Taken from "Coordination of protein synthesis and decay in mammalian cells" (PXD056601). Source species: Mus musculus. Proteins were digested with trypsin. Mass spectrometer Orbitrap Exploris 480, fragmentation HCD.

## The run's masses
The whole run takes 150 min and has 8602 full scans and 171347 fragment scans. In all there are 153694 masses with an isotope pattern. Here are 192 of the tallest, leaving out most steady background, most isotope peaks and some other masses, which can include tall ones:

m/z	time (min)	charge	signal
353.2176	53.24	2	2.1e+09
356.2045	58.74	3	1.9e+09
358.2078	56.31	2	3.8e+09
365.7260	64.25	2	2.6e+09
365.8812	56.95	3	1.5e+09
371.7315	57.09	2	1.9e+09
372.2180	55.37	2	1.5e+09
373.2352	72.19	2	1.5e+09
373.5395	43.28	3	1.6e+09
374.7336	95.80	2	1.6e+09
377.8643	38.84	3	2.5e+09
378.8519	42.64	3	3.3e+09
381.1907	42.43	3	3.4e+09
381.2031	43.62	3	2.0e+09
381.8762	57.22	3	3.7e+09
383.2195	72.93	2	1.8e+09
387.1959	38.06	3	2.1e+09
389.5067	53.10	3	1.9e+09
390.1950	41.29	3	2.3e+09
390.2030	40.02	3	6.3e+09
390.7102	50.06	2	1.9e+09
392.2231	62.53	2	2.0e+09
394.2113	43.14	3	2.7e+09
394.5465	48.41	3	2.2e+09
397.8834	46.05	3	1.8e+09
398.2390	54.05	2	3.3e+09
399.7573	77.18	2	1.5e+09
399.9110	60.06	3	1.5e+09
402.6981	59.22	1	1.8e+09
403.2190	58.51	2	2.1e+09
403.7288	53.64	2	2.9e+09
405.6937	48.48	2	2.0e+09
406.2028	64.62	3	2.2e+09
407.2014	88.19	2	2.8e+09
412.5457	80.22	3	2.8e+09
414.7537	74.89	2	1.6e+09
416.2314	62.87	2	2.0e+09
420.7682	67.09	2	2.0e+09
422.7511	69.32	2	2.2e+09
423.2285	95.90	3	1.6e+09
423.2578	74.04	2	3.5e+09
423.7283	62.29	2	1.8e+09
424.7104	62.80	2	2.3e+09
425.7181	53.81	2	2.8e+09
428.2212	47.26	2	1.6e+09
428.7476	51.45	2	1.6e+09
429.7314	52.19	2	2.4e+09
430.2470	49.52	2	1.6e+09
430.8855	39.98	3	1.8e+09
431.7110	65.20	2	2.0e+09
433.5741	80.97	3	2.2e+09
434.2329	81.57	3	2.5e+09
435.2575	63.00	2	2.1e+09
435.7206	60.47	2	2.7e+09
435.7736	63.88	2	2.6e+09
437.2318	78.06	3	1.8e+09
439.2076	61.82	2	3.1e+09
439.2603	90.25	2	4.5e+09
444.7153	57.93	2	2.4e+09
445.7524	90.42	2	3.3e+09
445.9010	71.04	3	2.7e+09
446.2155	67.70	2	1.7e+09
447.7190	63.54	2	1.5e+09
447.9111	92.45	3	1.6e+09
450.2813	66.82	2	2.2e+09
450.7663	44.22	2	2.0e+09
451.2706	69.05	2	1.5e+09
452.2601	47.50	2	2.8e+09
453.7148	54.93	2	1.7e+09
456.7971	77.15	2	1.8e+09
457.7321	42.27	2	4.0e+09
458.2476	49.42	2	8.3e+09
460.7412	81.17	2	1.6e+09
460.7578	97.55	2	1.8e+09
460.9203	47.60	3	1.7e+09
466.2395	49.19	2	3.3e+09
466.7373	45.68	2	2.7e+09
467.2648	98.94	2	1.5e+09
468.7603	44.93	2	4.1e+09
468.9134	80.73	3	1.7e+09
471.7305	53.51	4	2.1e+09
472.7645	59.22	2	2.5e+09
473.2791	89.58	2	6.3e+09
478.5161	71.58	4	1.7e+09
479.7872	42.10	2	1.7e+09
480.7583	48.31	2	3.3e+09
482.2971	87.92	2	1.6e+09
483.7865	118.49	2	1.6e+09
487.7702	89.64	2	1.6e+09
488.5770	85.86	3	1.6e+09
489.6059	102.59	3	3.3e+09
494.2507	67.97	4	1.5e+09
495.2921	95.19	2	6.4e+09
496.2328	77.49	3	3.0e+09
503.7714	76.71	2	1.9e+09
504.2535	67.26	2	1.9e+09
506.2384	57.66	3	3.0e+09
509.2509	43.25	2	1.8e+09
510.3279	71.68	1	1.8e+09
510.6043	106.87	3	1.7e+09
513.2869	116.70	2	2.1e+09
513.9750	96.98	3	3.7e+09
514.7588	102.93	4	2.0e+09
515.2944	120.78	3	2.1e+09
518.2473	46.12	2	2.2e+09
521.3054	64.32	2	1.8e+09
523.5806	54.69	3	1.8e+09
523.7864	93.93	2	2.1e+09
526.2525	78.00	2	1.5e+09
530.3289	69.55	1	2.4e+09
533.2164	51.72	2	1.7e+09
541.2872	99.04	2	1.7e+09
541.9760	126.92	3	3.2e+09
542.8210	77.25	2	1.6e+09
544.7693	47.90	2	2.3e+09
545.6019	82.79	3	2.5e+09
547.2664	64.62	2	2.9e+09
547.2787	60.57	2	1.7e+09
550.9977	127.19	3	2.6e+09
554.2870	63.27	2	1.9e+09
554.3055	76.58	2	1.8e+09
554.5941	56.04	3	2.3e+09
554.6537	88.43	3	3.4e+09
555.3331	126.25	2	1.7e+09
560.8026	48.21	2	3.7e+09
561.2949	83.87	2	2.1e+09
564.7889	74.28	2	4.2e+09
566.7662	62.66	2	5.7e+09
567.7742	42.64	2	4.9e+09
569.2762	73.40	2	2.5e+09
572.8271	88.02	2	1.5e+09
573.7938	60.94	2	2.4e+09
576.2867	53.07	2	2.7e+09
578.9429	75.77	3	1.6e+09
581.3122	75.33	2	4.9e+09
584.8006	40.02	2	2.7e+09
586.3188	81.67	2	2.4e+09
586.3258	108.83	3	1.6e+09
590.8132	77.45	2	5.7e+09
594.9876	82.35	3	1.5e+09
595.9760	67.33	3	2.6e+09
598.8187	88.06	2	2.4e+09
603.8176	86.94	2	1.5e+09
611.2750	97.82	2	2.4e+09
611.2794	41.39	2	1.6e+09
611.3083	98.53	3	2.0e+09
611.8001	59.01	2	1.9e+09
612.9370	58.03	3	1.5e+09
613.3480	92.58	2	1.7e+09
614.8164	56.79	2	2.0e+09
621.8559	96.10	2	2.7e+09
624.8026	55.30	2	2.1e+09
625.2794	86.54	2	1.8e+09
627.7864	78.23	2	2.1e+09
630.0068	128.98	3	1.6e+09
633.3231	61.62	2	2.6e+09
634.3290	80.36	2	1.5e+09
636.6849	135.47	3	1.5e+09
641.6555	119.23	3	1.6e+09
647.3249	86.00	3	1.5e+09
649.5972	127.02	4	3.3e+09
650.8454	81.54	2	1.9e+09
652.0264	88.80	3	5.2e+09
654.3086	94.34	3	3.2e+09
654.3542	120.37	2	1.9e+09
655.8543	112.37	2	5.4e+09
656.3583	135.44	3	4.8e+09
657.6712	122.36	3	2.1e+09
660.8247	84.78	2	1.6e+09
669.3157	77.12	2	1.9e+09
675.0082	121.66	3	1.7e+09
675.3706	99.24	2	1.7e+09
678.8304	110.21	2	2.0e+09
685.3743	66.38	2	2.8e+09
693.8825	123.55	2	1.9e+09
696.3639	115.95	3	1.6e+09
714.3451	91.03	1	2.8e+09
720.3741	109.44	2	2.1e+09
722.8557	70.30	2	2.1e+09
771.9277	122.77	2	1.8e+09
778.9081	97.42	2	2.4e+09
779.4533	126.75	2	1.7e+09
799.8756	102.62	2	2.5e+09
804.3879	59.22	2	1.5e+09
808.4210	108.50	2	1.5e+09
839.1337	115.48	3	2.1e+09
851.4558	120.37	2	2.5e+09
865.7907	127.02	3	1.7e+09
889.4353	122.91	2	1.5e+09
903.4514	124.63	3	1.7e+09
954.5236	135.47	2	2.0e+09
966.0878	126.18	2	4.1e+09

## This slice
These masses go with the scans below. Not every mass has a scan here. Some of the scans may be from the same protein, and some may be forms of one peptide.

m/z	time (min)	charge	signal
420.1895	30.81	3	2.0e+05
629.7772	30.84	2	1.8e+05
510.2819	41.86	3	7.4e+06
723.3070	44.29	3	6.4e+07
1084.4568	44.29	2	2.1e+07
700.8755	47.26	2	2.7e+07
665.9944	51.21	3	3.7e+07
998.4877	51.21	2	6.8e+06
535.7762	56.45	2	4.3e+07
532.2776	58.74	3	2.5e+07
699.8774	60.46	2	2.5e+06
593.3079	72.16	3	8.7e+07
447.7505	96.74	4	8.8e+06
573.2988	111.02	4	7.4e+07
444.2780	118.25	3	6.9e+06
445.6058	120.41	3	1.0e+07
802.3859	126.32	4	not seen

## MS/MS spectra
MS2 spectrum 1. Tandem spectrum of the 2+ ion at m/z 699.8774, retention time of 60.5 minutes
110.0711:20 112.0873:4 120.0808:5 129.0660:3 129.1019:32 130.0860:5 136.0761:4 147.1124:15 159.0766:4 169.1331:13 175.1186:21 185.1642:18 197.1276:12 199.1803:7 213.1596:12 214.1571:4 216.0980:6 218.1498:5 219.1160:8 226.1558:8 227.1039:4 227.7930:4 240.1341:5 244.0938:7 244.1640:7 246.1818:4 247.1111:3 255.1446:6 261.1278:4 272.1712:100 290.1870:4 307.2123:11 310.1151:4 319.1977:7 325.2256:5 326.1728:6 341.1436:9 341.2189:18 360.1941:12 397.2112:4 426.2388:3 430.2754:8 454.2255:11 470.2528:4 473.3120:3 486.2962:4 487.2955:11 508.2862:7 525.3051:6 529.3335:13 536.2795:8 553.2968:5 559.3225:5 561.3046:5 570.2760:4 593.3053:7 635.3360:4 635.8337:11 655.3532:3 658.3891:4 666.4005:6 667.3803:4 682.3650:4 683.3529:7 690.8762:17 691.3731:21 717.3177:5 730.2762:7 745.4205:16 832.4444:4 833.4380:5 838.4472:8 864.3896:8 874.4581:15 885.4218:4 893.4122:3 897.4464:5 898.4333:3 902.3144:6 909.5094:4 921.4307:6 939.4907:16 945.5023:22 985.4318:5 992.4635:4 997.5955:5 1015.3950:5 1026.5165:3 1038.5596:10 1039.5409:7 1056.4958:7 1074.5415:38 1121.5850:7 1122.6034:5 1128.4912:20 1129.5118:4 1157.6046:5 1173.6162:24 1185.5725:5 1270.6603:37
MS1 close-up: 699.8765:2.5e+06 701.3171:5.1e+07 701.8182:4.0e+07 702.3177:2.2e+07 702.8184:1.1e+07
First choice: KPVEAESVEGVVR (probable)
From: Integrator complex subunit 4 (Ints4, Q8CIM8)
Explained peaks: 112.09 immonium R-NH3, 175.12 y1, 226.16 b2, 307.21 b3-H2O, 325.23 b3, 326.17 int. PVE, 397.21 int. PVEA, 430.28 y4, 508.29 b5-NH3, 525.31 b5, 559.32 y5, 635.83 y12^2, 658.39 y6, 690.88 prec-H2O^2, 691.37 prec-NH3^2, 745.42 y7, 874.46 y8, 945.50 y9, 1026.52 b10, 1074.54 y10, 1173.62 y11, 1270.66 y12

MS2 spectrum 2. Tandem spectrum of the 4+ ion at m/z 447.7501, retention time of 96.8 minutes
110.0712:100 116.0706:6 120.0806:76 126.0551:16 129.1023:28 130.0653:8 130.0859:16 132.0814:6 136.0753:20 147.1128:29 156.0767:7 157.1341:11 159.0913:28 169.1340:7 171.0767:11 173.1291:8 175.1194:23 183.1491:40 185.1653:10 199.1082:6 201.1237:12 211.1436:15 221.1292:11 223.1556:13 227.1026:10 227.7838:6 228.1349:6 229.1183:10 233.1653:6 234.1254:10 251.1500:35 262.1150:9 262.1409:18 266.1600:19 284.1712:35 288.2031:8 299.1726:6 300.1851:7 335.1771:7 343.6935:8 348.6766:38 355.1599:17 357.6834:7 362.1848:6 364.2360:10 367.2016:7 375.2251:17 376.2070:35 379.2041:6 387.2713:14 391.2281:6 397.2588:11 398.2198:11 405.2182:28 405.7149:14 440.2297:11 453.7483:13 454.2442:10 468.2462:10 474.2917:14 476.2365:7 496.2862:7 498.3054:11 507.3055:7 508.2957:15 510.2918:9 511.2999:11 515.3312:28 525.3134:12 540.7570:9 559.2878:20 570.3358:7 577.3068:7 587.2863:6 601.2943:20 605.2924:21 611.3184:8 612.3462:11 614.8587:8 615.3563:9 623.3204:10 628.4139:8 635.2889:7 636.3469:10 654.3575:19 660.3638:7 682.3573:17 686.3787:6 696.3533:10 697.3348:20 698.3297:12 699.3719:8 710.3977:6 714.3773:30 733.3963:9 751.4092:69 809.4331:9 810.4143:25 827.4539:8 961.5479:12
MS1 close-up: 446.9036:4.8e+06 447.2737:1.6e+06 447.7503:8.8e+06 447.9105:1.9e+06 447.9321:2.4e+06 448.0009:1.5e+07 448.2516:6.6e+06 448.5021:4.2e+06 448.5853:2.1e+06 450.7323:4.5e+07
First choice: QSTFLHLPLPEQIHK (secure)
From: Integrator complex subunit 4 (Ints4, Q8CIM8)
Explained peaks: 110.07 immonium H, 120.08 immonium F, 129.10 y1-H2O, 130.09 y1-NH3, 147.11 y1, 183.15 int. LP-CO, 199.11 int. PE-CO, 211.14 int. LP, 223.16 int. LH-CO, 227.10 int. PE, 251.15 int. LH, 266.16 y2-H2O, 284.17 y2, 348.68 b6-H2O^2, 355.16 int. PEQ, 357.68 b6^2, 364.24 int. LHL, 367.20 y6-H2O^2, 376.21 y6^2, 397.26 y3, 398.22 int. FLH, 405.22 b7-H2O^2, 405.71 b7-NH3^2, 453.75 b8-H2O^2, 454.24 b8-NH3^2, 468.25 int. LPEQ, 507.31 y4-H2O, 508.30 y4-NH3, 510.29 b9-H2O^2, 511.30 int. FLHL, 525.31 y4, 559.29 b5-H2O, 577.31 b5, 636.35 y5-H2O, 654.36 y5, 696.35 b6-H2O, 697.33 b6-NH3, 733.40 y6-H2O, 751.41 y6, 809.43 b7-H2O, 810.41 b7-NH3, 827.45 b7, 961.55 y8

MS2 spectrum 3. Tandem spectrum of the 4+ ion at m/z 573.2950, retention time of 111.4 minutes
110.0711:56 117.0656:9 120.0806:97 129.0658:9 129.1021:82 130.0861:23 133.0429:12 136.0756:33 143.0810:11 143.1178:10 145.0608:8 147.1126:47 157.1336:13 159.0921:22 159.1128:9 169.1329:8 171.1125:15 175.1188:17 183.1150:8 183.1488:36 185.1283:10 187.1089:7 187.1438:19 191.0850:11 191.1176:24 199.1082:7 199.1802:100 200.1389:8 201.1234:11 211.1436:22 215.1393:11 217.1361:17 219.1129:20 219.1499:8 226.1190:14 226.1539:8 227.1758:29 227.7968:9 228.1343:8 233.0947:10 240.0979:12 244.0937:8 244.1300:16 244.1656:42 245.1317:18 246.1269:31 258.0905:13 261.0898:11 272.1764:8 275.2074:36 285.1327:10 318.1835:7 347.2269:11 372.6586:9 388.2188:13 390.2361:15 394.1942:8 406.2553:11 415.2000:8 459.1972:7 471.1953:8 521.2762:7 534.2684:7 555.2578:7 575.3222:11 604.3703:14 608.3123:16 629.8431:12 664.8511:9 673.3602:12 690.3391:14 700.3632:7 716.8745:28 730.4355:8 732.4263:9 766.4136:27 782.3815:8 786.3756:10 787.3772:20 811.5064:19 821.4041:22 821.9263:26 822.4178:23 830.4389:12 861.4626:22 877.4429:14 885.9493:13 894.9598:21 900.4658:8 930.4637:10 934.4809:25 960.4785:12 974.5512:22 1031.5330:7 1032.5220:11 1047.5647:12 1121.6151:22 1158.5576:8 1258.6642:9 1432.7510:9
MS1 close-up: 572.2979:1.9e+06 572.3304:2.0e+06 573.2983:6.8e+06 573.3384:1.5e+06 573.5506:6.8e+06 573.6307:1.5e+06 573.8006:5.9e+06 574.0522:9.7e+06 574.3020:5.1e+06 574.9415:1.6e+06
First choice: LLGSMEQVSSHFLEQTLDKK (probable)
From: Integrator complex subunit 4 (Ints4, Q8CIM8)
Explained peaks: 110.07 immonium H, 117.07 int. GS-CO, 120.08 immonium F, 129.10 y1-H2O, 130.09 y1-NH3, 143.12 int. LG-CO, 145.06 int. GS, 147.11 y1, 171.11 int. LG, 187.11 y3-NH3^2, 187.14 int. TL-CO, 199.18 a2, 200.14 int. QV-CO, 215.14 int. TL, 227.18 b2, 228.13 int. QV, 233.09 int. ME-CO, 244.13 int. DK, 261.09 int. ME, 275.21 y2, 285.13 int. HF, 390.24 y3, 459.20 int. SSHF, 604.37 y5, 629.84 y10^2, 664.85 y11-NH3^2, 673.36 y11^2, 716.87 y12^2, 732.43 y6, 766.41 y13^2, 821.93 y14-NH3^2, 830.44 y14^2, 861.46 y7, 885.95 y15-H2O^2, 894.96 y15^2, 960.48 y16^2, 974.55 y8, 1121.62 y9, 1258.66 y10, 1432.75 y12

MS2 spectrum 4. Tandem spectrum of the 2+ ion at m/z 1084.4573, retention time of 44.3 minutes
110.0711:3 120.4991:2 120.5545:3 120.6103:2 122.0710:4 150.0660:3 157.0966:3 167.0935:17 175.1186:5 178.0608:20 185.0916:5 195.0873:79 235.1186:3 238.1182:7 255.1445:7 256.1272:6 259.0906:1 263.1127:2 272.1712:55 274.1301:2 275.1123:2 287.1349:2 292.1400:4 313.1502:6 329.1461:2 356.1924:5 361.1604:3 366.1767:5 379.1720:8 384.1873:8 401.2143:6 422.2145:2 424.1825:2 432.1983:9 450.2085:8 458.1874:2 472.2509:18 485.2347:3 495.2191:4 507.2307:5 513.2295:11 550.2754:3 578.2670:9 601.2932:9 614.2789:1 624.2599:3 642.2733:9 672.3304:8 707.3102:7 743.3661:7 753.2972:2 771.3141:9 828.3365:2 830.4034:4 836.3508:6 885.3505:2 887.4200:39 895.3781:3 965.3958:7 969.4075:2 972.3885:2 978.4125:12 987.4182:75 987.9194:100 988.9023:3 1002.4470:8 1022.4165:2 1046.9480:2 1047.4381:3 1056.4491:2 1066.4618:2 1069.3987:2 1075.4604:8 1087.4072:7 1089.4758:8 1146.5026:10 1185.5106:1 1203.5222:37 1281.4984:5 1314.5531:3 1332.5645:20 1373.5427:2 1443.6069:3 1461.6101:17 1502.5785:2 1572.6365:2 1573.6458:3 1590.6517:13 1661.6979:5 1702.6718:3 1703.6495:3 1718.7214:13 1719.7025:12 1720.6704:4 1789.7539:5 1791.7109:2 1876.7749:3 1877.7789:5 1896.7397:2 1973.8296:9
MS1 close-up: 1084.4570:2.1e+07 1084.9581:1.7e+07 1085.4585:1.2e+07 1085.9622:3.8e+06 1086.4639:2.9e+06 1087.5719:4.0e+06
First choice: GHPSAGAEEEGGSDGSAAEAEPR (secure)
From: Eukaryotic translation initiation factor 3 subunit B (Eif3b, Q8JZQ9)
Explained peaks: 110.07 immonium H, 157.10 int. PS-CO, 167.09 a2, 175.12 y1, 185.09 int. PS, 195.09 b2, 235.12 int. HP, 238.12 int. PSA-H2O, 255.14 y2-NH3, 256.13 int. PSA, 259.09 int. EE, 272.17 y2, 274.13 b3-H2O, 287.13 int. SAGA, 292.14 b3, 313.15 int. PSAG, 329.15 int. AGAE, 361.16 b4-H2O, 379.17 b4, 384.19 y3-NH3, 401.21 y3, 422.21 a5, 432.20 b5-H2O, 450.21 b5, 472.25 y4, 507.23 b6, 513.23 int. PSAGAE, 550.28 a7, 578.27 b7, 601.29 y5, 672.33 y6, 707.31 b8, 743.37 y7, 830.40 y8, 836.35 b9, 887.42 y9, 895.38 y19^2, 965.40 b10, 978.41 y21-H2O^2, 987.42 y21^2, 987.92 y21^2+i, 1002.45 y10, 1022.42 b11, 1046.95 y22-H2O^2, 1047.44 y22-NH3^2, 1075.46 prec-H2O^2, 1089.48 y11, 1146.50 y12, 1185.51 y13-H2O, 1203.52 y13, 1281.50 b14, 1314.55 y14-H2O, 1332.56 y14, 1443.61 y15-H2O, 1461.61 y15, 1572.64 y16-H2O, 1573.65 y16-H2O+i, 1590.65 y16, 1661.70 y17, 1718.72 y18, 1789.75 y19, 1876.77 y20, 1877.78 y20+i, 1896.74 b21, 1973.83 y21

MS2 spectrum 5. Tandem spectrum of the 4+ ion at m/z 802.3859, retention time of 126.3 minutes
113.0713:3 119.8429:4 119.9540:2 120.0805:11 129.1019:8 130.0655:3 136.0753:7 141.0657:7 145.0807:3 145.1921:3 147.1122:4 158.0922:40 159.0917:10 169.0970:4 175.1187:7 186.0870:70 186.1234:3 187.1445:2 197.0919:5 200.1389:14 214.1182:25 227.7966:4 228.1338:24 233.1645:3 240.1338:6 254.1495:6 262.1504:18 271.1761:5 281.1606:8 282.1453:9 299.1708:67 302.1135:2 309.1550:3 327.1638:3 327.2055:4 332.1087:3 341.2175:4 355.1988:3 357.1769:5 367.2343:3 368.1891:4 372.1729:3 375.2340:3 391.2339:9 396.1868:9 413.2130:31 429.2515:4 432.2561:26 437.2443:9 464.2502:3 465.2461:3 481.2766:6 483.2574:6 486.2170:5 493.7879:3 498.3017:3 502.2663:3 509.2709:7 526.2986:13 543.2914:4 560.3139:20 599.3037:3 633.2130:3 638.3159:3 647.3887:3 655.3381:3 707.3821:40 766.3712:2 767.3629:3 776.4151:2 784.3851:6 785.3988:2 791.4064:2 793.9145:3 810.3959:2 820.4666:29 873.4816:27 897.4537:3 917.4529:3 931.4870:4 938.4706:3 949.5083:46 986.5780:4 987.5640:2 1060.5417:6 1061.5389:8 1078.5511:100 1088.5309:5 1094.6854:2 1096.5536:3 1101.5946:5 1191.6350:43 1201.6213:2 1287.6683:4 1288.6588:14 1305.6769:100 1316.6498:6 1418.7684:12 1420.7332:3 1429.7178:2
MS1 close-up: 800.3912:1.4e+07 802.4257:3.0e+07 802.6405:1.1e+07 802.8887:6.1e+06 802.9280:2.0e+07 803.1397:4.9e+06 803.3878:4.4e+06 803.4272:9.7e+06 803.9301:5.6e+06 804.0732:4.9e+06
First choice: VNLFTDFDKYMTISDEWDIPEKQPFK (probable)
From: Eukaryotic translation initiation factor 3 subunit B (Eif3b, Q8JZQ9)
Explained peaks: 120.08 immonium F, 129.10 y1-H2O, 136.08 immonium Y, 147.11 y1, 159.09 immonium W, 186.12 a2, 197.09 b2-NH3, 214.12 b2, 327.21 b3, 391.23 y3, 437.24 y7^2, 493.79 y8^2, 502.27 y4-NH3, 647.39 y5, 766.37 y12^2, 873.48 y7, 986.58 y8, 1101.59 y9, 1287.67 y10
Probably mixed in: NAINIEELFQGISR (2+), giving 175.12 y1, 186.09 b2, 262.15 y2, 299.17 b3, 375.23 y3, 413.21 b4, 432.26 y4, 526.30 b5, 560.31 y5, 655.34 b6, 707.38 y6, 784.39 b7, 820.47 y7, 949.51 y8, 1078.55 y9, 1191.64 y10, 1305.68 y11, 1418.77 y12

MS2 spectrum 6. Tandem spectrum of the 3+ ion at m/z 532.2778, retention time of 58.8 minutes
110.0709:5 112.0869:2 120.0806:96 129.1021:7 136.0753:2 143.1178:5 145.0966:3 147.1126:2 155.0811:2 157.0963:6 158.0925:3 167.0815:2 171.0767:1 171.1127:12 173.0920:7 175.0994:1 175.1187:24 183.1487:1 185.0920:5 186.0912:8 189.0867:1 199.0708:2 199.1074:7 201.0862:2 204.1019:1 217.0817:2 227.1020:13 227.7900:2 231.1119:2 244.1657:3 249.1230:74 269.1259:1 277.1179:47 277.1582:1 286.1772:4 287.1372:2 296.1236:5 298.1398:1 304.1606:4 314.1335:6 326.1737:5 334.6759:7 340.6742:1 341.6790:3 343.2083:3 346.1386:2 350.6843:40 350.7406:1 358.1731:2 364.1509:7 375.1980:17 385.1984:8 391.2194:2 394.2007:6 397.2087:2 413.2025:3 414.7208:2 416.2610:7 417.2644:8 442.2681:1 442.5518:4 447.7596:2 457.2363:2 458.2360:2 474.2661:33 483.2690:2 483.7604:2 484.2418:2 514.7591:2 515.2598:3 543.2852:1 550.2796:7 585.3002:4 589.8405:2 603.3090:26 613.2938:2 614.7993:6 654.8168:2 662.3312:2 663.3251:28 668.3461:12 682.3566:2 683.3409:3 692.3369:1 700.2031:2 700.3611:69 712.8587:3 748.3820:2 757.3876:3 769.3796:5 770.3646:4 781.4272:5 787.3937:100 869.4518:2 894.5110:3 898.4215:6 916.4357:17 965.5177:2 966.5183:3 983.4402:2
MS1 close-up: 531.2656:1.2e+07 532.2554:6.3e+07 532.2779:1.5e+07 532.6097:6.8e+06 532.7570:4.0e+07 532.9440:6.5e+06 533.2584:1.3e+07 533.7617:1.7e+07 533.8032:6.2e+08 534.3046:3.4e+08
First choice: VAVPEAAEERAEPAR (probable)
From: Eukaryotic translation initiation factor 3 subunit B (Eif3b, Q8JZQ9)
Explained peaks: 112.09 immonium R-NH3, 143.12 a2, 158.09 y1-NH3, 171.11 b2, 175.12 y1, 343.21 y3, 414.72 y7^2, 442.55 y12^3, 514.76 y9^2, 543.29 y5, 550.28 y10^2, 614.80 y11^2, 654.82 y12-NH3^2, 663.33 y12^2, 682.36 y6-NH3, 712.86 y13^2, 748.38 y14^2

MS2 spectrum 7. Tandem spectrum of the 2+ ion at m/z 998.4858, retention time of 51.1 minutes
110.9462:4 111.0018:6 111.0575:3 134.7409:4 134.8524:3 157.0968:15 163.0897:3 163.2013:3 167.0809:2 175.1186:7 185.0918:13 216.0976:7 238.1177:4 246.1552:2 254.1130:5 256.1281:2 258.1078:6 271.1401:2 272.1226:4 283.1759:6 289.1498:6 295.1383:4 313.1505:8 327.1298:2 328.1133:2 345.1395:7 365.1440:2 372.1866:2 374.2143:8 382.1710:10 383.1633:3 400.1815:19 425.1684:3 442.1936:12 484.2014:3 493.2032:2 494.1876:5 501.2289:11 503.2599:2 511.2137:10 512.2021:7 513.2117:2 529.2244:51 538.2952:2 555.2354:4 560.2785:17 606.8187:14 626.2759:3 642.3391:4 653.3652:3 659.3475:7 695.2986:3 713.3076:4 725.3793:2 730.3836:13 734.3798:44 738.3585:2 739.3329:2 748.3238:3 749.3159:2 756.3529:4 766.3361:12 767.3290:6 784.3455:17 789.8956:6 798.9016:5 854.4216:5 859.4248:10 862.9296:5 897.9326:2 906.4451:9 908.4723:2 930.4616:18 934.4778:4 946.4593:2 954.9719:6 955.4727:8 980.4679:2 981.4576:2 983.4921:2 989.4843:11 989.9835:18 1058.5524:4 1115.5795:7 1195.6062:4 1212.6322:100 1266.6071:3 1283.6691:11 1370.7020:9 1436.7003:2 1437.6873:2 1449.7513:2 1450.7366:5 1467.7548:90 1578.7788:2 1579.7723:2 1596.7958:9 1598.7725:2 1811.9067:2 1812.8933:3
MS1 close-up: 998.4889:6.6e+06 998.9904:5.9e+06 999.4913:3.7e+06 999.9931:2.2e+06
First choice: SPSQEPSAPGKAEAVGEQAR (secure)
From: Eukaryotic translation initiation factor 3 subunit B (Eif3b, Q8JZQ9)
Explained peaks: 157.10 a2, 167.08 b2-H2O, 175.12 y1, 185.09 b2, 216.10 int. SQ, 238.12 int. PSA-H2O, 246.16 y2, 254.11 b3-H2O, 256.13 int. PSA, 258.11 int. QE, 272.12 b3, 283.18 int. PGK, 295.14 int. PSQ-H2O, 313.15 int. PSQ, 327.13 int. SQE-H2O, 345.14 int. SQE, 372.19 a4, 374.21 y3, 382.17 b4-H2O, 400.18 b4, 442.19 int. PSQE, 501.23 a5, 503.26 y4, 511.21 b5-H2O, 512.20 b5-NH3, 529.22 b5, 538.30 int. PSAPGK, 560.28 y5, 606.82 y12^2, 626.28 b6, 642.34 y13^2, 659.35 y6, 695.30 b7-H2O, 713.31 b7, 725.38 y15-H2O^2, 730.38 y7, 734.38 y15^2, 738.36 b16-H2O^2, 756.35 a8, 766.34 b8-H2O, 784.35 b8, 789.90 y16-H2O^2, 798.90 y16^2, 854.42 y17-NH3^2, 859.42 y8, 862.93 y17^2, 897.93 y18-NH3^2, 906.45 y18^2, 930.46 y9, 946.46 y19-NH3^2, 954.97 y19^2, 955.47 y19^2+i, 989.48 prec-H2O^2, 989.98 prec-NH3^2, 1058.55 y10, 1115.58 y11, 1195.61 y12-NH3, 1212.63 y12, 1283.67 y13, 1370.70 y14, 1436.70 b15, 1449.75 y15-H2O, 1450.74 y15-NH3, 1467.75 y15, 1578.78 y16-H2O, 1579.77 y16-NH3, 1596.80 y16

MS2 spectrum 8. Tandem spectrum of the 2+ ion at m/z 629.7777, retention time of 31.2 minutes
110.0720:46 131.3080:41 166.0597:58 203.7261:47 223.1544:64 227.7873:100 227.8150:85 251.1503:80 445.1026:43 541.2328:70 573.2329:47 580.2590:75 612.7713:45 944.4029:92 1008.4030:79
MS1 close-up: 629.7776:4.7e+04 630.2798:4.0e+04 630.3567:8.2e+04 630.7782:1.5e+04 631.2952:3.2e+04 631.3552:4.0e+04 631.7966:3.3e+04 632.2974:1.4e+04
First choice: LHGNM(ox)EQEER (uncertain)
From: ATP-dependent DNA helicase DDX31 (Ddx31, Q6NZQ2), if the peptide is right
Explained peaks: 110.07 immonium H, 223.15 a2, 251.15 b2, 541.23 y9-CH4SO^2, 573.23 y9^2, 944.40 y8-CH4SO, 1008.40 y8

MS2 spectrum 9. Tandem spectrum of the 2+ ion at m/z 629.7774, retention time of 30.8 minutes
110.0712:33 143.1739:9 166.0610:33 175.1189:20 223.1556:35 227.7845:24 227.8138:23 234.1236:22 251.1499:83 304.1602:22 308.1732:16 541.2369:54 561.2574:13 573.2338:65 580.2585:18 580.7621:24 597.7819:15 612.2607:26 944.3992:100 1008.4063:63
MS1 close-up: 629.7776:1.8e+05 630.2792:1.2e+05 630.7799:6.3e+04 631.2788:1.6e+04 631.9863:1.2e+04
First choice: LHGNM(ox)EQEER (secure)
From: ATP-dependent DNA helicase DDX31 (Ddx31, Q6NZQ2)
Explained peaks: 110.07 immonium H, 175.12 y1, 223.16 a2, 251.15 b2, 304.16 y2, 308.17 b3, 541.24 y9-CH4SO^2, 561.26 y4, 573.23 y9^2, 597.78 prec-CH4SO^2, 944.40 y8-CH4SO, 1008.41 y8

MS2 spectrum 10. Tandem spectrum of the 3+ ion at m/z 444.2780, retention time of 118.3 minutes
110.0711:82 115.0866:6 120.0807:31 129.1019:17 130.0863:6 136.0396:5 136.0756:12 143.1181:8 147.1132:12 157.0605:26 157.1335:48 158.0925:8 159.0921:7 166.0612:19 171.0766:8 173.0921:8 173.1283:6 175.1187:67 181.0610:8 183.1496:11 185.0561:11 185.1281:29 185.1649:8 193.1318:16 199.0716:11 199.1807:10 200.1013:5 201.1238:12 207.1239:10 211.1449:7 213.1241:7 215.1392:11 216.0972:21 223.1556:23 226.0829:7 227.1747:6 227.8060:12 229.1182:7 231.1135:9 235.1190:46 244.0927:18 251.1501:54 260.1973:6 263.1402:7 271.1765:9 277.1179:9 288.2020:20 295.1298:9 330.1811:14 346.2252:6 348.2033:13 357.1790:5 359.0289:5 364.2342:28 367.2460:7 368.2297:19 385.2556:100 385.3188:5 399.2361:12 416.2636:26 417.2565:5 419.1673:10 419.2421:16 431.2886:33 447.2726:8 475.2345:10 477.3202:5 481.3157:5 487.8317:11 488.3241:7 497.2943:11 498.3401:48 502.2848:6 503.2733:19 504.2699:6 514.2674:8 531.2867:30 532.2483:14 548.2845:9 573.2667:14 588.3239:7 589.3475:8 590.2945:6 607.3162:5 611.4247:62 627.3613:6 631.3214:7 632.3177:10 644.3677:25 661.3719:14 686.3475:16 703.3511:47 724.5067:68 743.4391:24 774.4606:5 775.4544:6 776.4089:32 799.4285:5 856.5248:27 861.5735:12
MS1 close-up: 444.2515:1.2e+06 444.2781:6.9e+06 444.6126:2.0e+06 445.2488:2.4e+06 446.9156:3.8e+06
First choice: NEILHLILPLR (secure)
From: Integrator complex assembly factor WDR73 (Wdr73, Q9CWR1)
Explained peaks: 110.07 immonium H, 158.09 y1-NH3, 175.12 y1, 193.13 y3^2, 216.10 a2, 226.08 b2-H2O, 244.09 b2, 271.18 y2-NH3, 288.20 y2, 357.18 b3, 364.23 int. ILH, 367.25 y3-H2O, 368.23 y3-NH3, 385.26 y3, 431.29 y7^2, 477.32 int. ILHL, 481.32 y4-NH3, 487.83 y8^2, 498.34 y4, 590.29 b5-NH3, 607.32 b5, 611.42 y5, 724.51 y6, 861.57 y7

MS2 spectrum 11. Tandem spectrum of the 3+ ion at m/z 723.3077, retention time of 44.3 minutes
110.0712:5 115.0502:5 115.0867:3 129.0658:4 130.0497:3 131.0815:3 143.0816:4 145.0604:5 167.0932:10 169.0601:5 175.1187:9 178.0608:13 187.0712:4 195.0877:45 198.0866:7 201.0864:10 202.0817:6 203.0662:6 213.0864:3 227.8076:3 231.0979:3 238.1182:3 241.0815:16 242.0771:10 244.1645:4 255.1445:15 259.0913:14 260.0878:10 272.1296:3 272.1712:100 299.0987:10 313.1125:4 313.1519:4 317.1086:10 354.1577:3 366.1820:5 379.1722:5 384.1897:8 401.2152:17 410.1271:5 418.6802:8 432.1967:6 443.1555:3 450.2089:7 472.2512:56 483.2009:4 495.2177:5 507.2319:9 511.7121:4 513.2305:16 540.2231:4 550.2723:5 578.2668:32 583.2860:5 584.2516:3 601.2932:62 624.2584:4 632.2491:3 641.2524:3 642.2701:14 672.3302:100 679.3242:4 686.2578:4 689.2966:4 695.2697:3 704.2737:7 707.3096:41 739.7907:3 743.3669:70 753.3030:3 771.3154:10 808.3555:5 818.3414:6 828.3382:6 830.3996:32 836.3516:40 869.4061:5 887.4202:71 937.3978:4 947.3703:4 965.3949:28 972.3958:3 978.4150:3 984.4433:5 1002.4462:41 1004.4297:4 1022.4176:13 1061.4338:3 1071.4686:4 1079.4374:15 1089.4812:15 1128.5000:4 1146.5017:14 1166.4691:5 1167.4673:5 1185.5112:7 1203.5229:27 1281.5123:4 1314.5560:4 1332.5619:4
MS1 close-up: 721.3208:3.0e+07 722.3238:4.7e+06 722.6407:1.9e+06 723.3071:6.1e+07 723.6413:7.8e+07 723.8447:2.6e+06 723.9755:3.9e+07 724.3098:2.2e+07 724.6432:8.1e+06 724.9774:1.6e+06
The same neutral mass as scan 4, at another charge and at about the same time. The peaks in common include scan 4's y7, y8, y9, y10, y11, y12, y13 and y14.
First choice: GHPSAGAEEEGGSDGSAAEAEPR (secure)
From: Eukaryotic translation initiation factor 3 subunit B (Eif3b, Q8JZQ9)
Explained peaks: 110.07 immonium H, 115.05 int. GG, 115.09 int. AA-CO, 129.07 int. AG, 143.08 int. AA, 145.06 int. GS, 167.09 a2, 169.06 int. EG-H2O, 175.12 y1, 187.07 int. EG, 195.09 b2, 201.09 int. AE, 202.08 int. GGS, 203.07 int. SD, 231.10 int. EE-CO, 241.08 int. EE-H2O, 242.08 int. GSD-H2O, 255.14 y2-NH3, 259.09 int. EE, 260.09 int. GSD, 272.17 y2, 313.15 int. PSAG, 317.11 int. GGSD, 354.16 b8^2, 379.17 b4, 384.19 y3-NH3, 401.22 y3, 418.68 b9^2, 432.20 b5-H2O, 450.21 b5, 472.25 y4, 483.20 b10^2, 507.23 b6, 511.71 b11^2, 513.23 int. PSAGAE, 540.22 b12^2, 550.27 a7, 578.27 b7, 583.29 y5-H2O, 601.29 y5, 632.25 b14-H2O^2, 641.25 b14^2, 672.33 y6, 689.30 b8-H2O, 704.27 b16-H2O^2, 707.31 b8, 739.79 b17-H2O^2, 743.37 y7, 808.36 a9, 818.34 b9-H2O, 830.40 y8, 836.35 b9, 869.41 y9-H2O, 887.42 y9, 937.40 a10, 965.39 b10, 978.42 y21-H2O^2, 984.44 y10-H2O, 1002.45 y10, 1022.42 b11, 1061.43 b12-H2O, 1071.47 y11-H2O, 1079.44 b12, 1089.48 y11, 1128.50 y12-H2O, 1146.50 y12, 1166.47 b13, 1167.47 b13+i, 1185.51 y13-H2O, 1203.52 y13, 1314.56 y14-H2O, 1332.56 y14

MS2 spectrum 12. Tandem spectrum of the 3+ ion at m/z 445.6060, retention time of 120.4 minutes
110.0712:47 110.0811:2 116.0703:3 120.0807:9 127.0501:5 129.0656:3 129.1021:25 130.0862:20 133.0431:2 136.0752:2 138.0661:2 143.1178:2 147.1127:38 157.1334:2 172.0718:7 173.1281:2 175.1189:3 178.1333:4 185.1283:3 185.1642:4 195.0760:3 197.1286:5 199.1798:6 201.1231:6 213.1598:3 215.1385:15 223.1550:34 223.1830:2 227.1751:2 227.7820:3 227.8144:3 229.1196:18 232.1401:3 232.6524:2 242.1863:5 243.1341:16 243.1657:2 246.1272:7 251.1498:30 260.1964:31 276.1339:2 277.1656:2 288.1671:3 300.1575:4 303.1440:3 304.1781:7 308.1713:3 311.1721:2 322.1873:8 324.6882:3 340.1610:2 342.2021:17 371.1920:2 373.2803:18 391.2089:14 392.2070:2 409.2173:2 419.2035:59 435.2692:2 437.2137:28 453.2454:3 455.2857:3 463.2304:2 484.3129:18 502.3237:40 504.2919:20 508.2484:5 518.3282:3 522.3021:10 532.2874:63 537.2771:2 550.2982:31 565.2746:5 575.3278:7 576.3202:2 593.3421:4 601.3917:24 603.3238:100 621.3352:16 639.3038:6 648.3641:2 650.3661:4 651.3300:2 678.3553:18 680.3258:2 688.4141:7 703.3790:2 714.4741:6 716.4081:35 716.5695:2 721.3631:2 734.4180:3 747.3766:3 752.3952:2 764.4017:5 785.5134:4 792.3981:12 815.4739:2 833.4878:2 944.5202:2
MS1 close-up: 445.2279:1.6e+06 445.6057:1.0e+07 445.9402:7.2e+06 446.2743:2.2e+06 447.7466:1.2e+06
First choice: EGIHLALVELLK (secure)
From: Integrator complex subunit 4 (Ints4, Q8CIM8)
Explained peaks: 110.07 immonium H, 129.10 y1-H2O, 130.09 y1-NH3, 147.11 y1, 157.13 int. LA-CO, 185.13 int. LA, 185.16 int. LV-CO, 199.18 int. LL-CO, 201.12 int. VE-CO, 213.16 int. LV, 215.14 int. EL-CO, 223.16 int. IH-CO, 227.18 int. LL, 229.12 int. VE, 242.19 y2-H2O, 243.13 int. EL, 251.15 int. IH, 260.20 y2, 300.16 b3, 308.17 int. GIH, 311.17 b6^2, 322.19 int. HLA, 342.20 int. LVE, 373.28 y3, 409.22 a4, 419.20 b4-H2O, 435.27 int. IHLA, 437.21 b4, 455.29 int. LVEL, 484.31 y4-H2O, 502.32 y4, 518.33 y9^2, 522.30 a5, 532.29 b5-H2O, 550.30 b5, 593.34 a6, 601.39 y5, 603.32 b6-H2O, 621.34 b6, 714.47 y6, 716.41 b7-H2O, 734.42 b7, 785.51 y7, 815.47 b8-H2O, 833.49 b8, 944.52 b9-H2O

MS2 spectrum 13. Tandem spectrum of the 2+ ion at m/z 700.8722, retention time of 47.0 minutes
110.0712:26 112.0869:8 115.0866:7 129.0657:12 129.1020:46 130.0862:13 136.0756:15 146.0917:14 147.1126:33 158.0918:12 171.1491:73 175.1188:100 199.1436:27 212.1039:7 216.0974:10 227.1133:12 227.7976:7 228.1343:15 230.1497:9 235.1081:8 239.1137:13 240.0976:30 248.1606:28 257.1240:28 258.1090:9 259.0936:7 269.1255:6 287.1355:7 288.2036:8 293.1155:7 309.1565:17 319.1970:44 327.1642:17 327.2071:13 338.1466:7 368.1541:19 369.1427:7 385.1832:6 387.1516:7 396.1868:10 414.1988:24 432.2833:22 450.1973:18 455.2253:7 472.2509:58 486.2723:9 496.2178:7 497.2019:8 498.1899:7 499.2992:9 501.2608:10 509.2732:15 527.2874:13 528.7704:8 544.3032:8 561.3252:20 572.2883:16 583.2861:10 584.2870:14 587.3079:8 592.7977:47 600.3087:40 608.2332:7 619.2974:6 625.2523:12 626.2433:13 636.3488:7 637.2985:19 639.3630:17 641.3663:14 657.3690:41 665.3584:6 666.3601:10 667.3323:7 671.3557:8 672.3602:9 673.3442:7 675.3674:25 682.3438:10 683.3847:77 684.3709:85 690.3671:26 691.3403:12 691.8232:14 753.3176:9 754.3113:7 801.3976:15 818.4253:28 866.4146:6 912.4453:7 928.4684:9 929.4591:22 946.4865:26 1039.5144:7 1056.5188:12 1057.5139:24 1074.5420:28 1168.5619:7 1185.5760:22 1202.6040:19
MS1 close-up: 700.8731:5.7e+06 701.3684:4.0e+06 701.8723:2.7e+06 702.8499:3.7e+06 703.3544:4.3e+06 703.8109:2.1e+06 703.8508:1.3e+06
First choice: VVQQQQEEIATK (secure)
From: Integrator complex subunit 4 (Ints4, Q8CIM8)
Explained peaks: 129.10 y1-H2O, 130.09 y1-NH3, 147.11 y1, 171.15 a2, 199.14 b2, 230.15 y2-H2O, 248.16 y2, 319.20 y3, 327.21 b3, 369.14 int. QEE-H2O, 385.18 int. QQQ, 387.15 int. QEE, 432.28 y4, 528.77 y9-H2O^2, 544.30 y5-NH3, 561.33 y5, 592.80 y10-H2O^2, 672.36 y6-H2O, 673.34 y6-NH3, 690.37 y6, 801.40 y7-NH3, 818.43 y7, 928.47 y8-H2O, 929.46 y8-NH3, 946.49 y8, 1056.52 y9-H2O, 1057.51 y9-NH3, 1074.54 y9, 1185.58 y10-NH3, 1202.60 y10

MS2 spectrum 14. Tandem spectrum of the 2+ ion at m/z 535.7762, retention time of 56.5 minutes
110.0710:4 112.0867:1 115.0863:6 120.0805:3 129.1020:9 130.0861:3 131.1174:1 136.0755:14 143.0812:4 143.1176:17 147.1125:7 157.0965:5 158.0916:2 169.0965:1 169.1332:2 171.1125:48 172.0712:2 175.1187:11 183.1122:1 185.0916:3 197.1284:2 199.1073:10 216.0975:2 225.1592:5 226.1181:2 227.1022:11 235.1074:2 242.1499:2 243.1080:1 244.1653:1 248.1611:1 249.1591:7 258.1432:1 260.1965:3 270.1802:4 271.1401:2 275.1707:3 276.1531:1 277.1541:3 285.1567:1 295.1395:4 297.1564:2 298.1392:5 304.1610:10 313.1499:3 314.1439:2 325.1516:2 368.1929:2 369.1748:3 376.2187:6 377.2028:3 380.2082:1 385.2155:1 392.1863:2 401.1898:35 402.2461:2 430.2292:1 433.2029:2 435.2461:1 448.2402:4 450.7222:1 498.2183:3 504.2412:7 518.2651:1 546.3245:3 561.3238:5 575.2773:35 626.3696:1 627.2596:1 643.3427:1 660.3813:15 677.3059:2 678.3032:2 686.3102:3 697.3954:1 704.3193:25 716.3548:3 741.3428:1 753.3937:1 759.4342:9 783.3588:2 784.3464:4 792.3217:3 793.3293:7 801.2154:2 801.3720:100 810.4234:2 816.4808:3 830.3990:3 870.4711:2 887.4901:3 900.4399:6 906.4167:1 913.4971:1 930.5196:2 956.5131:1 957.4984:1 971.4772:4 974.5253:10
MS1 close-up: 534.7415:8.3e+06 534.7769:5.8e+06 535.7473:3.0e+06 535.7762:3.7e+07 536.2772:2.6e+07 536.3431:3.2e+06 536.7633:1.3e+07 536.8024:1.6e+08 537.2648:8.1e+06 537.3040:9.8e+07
Against scan 6, the neutral mass is about 524.27 Da lighter. Shared peaks include scan 6's b2 and y1. Moved by the same mass, divided by the ion's charge: scan 6's y12^2 to 401.19 (y7^2 here), y13^2 to 450.72 (y8^2 here).
First choice: VAVPEAAEER (secure)
From: Eukaryotic translation initiation factor 3 subunit B (Eif3b, Q8JZQ9)
Explained peaks: 112.09 immonium R-NH3, 115.09 int. AA-CO, 143.08 int. AA, 143.12 a2, 158.09 y1-NH3, 169.13 int. VP-CO, 171.11 b2, 175.12 y1, 197.13 int. VP, 199.11 int. PE-CO, 227.10 int. PE, 270.18 b3, 298.14 int. PEA, 304.16 y2, 369.17 int. PEAA, 392.19 y7-H2O^2, 401.19 y7^2, 433.20 y3, 450.72 y8^2, 498.22 int. PEAAE, 504.24 y4, 575.28 y5, 627.26 int. PEAAEE, 686.31 y6-H2O, 704.32 y6, 783.36 y7-H2O, 784.35 y7-NH3, 801.37 y7, 900.44 y8, 971.48 y9

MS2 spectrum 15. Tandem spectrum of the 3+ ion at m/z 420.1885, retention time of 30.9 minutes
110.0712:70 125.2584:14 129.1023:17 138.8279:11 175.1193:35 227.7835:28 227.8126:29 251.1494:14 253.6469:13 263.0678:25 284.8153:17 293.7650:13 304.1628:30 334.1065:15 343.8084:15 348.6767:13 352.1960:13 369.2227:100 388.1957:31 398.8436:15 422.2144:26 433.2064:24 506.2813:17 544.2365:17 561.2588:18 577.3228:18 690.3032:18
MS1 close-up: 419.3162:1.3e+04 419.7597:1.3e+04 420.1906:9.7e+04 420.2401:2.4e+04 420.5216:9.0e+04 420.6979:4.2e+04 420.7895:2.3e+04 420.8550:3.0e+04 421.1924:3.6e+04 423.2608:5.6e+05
Same neutral mass as scan 9, in a different charge state and at about the same time. The peaks in common include that scan's b2, y1, y2 and y4.
First choice: LHGNM(ox)EQEER (secure)
From: ATP-dependent DNA helicase DDX31 (Ddx31, Q6NZQ2)
Explained peaks: 110.07 immonium H, 175.12 y1, 251.15 b2, 304.16 y2, 422.21 b4, 433.21 y3, 544.24 y4-NH3, 561.26 y4, 690.30 y5

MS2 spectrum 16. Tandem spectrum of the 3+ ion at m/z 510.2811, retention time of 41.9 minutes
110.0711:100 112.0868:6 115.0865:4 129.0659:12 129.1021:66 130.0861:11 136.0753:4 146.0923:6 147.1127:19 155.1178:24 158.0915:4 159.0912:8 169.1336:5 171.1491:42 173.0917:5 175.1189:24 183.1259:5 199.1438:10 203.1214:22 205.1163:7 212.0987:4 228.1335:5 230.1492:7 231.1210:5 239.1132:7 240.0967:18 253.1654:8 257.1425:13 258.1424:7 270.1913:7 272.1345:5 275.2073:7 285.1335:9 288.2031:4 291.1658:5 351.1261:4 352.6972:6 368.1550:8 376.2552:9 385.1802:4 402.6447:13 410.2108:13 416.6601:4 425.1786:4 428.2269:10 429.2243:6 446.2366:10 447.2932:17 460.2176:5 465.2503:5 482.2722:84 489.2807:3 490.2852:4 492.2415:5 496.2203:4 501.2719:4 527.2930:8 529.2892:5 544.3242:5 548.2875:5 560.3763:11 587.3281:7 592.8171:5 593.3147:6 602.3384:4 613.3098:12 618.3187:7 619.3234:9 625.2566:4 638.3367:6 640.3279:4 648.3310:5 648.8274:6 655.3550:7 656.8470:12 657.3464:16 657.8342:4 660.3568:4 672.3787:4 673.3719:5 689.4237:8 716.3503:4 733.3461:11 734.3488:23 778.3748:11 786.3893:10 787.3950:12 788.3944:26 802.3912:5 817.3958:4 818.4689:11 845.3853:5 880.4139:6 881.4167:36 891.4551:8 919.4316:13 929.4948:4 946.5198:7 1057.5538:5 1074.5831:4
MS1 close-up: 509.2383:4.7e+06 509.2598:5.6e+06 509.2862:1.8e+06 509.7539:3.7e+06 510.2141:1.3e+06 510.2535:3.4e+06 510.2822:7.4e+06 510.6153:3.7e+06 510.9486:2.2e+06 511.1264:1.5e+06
Compared with scan 13, the neutral mass is about 128.09 Da heavier. Shared peaks include scan 13's b2 and y1. Moved by the same mass: scan 13's y2 to 376.26 (y3 here), y3 to 447.29 (y4 here), y4 to 560.38 (y5 here), y5 to 689.42 (y6 here), y6 to 818.47 (y7 here).
First choice: VVQQQQEEIATKK (secure)
From: Integrator complex subunit 4 (Ints4, Q8CIM8)
Explained peaks: 129.10 y1-H2O, 130.09 y1-NH3, 147.11 y1, 171.15 a2, 199.14 b2, 275.21 y2, 376.26 y3, 447.29 y4, 465.25 y8-NH3^2, 560.38 y5, 592.82 y10-H2O^2, 593.31 y10-NH3^2, 656.85 y11-H2O^2, 657.35 y11-H2O^2+i, 689.42 y6, 818.47 y7, 929.49 y8-NH3, 946.52 y8, 1057.55 y9-NH3, 1074.58 y9
Probably mixed in: HFDETVNR (2+), giving 175.12 y1, 285.13 b2, 489.28 y4, 618.32 y5, 733.35 y6, 880.41 y7

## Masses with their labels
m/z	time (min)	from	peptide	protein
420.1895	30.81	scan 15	LHGNM(ox)EQEER	Ddx31
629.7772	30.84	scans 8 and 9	LHGNM(ox)EQEER	Ddx31
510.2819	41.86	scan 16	VVQQQQEEIATKK	Ints4
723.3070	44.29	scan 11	GHPSAGAEEEGGSDGSAAEAEPR	Eif3b
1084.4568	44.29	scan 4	GHPSAGAEEEGGSDGSAAEAEPR	Eif3b
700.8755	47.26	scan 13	VVQQQQEEIATK	Ints4
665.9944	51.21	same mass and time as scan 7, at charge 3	SPSQEPSAPGKAEAVGEQAR	Eif3b
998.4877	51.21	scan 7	SPSQEPSAPGKAEAVGEQAR	Eif3b
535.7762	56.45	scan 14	VAVPEAAEER	Eif3b
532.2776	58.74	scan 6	VAVPEAAEERAEPAR	Eif3b
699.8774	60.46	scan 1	KPVEAESVEGVVR	Ints4
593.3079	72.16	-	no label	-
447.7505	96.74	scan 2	QSTFLHLPLPEQIHK	Ints4
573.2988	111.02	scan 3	LLGSMEQVSSHFLEQTLDKK	Ints4
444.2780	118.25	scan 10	NEILHLILPLR	Wdr73
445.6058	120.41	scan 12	EGIHLALVELLK	Ints4
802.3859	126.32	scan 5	VNLFTDFDKYMTISDEWDIPEKQPFK	Eif3b

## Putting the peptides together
- Scans 1, 2, 3, 12, 13 and 16: 6 peptides of Integrator complex subunit 4 (Ints4, Q8CIM8). These scans cover residues 16-28, 63-75, 306-325, 481-492 and 806-820 of its 964 residues.
- Scans 4, 5, 6, 7, 11 and 14: 5 peptides of Eukaryotic translation initiation factor 3 subunit B (Eif3b, Q8JZQ9). These scans cover residues 7-21, 88-130 and 252-277 of its 803 residues.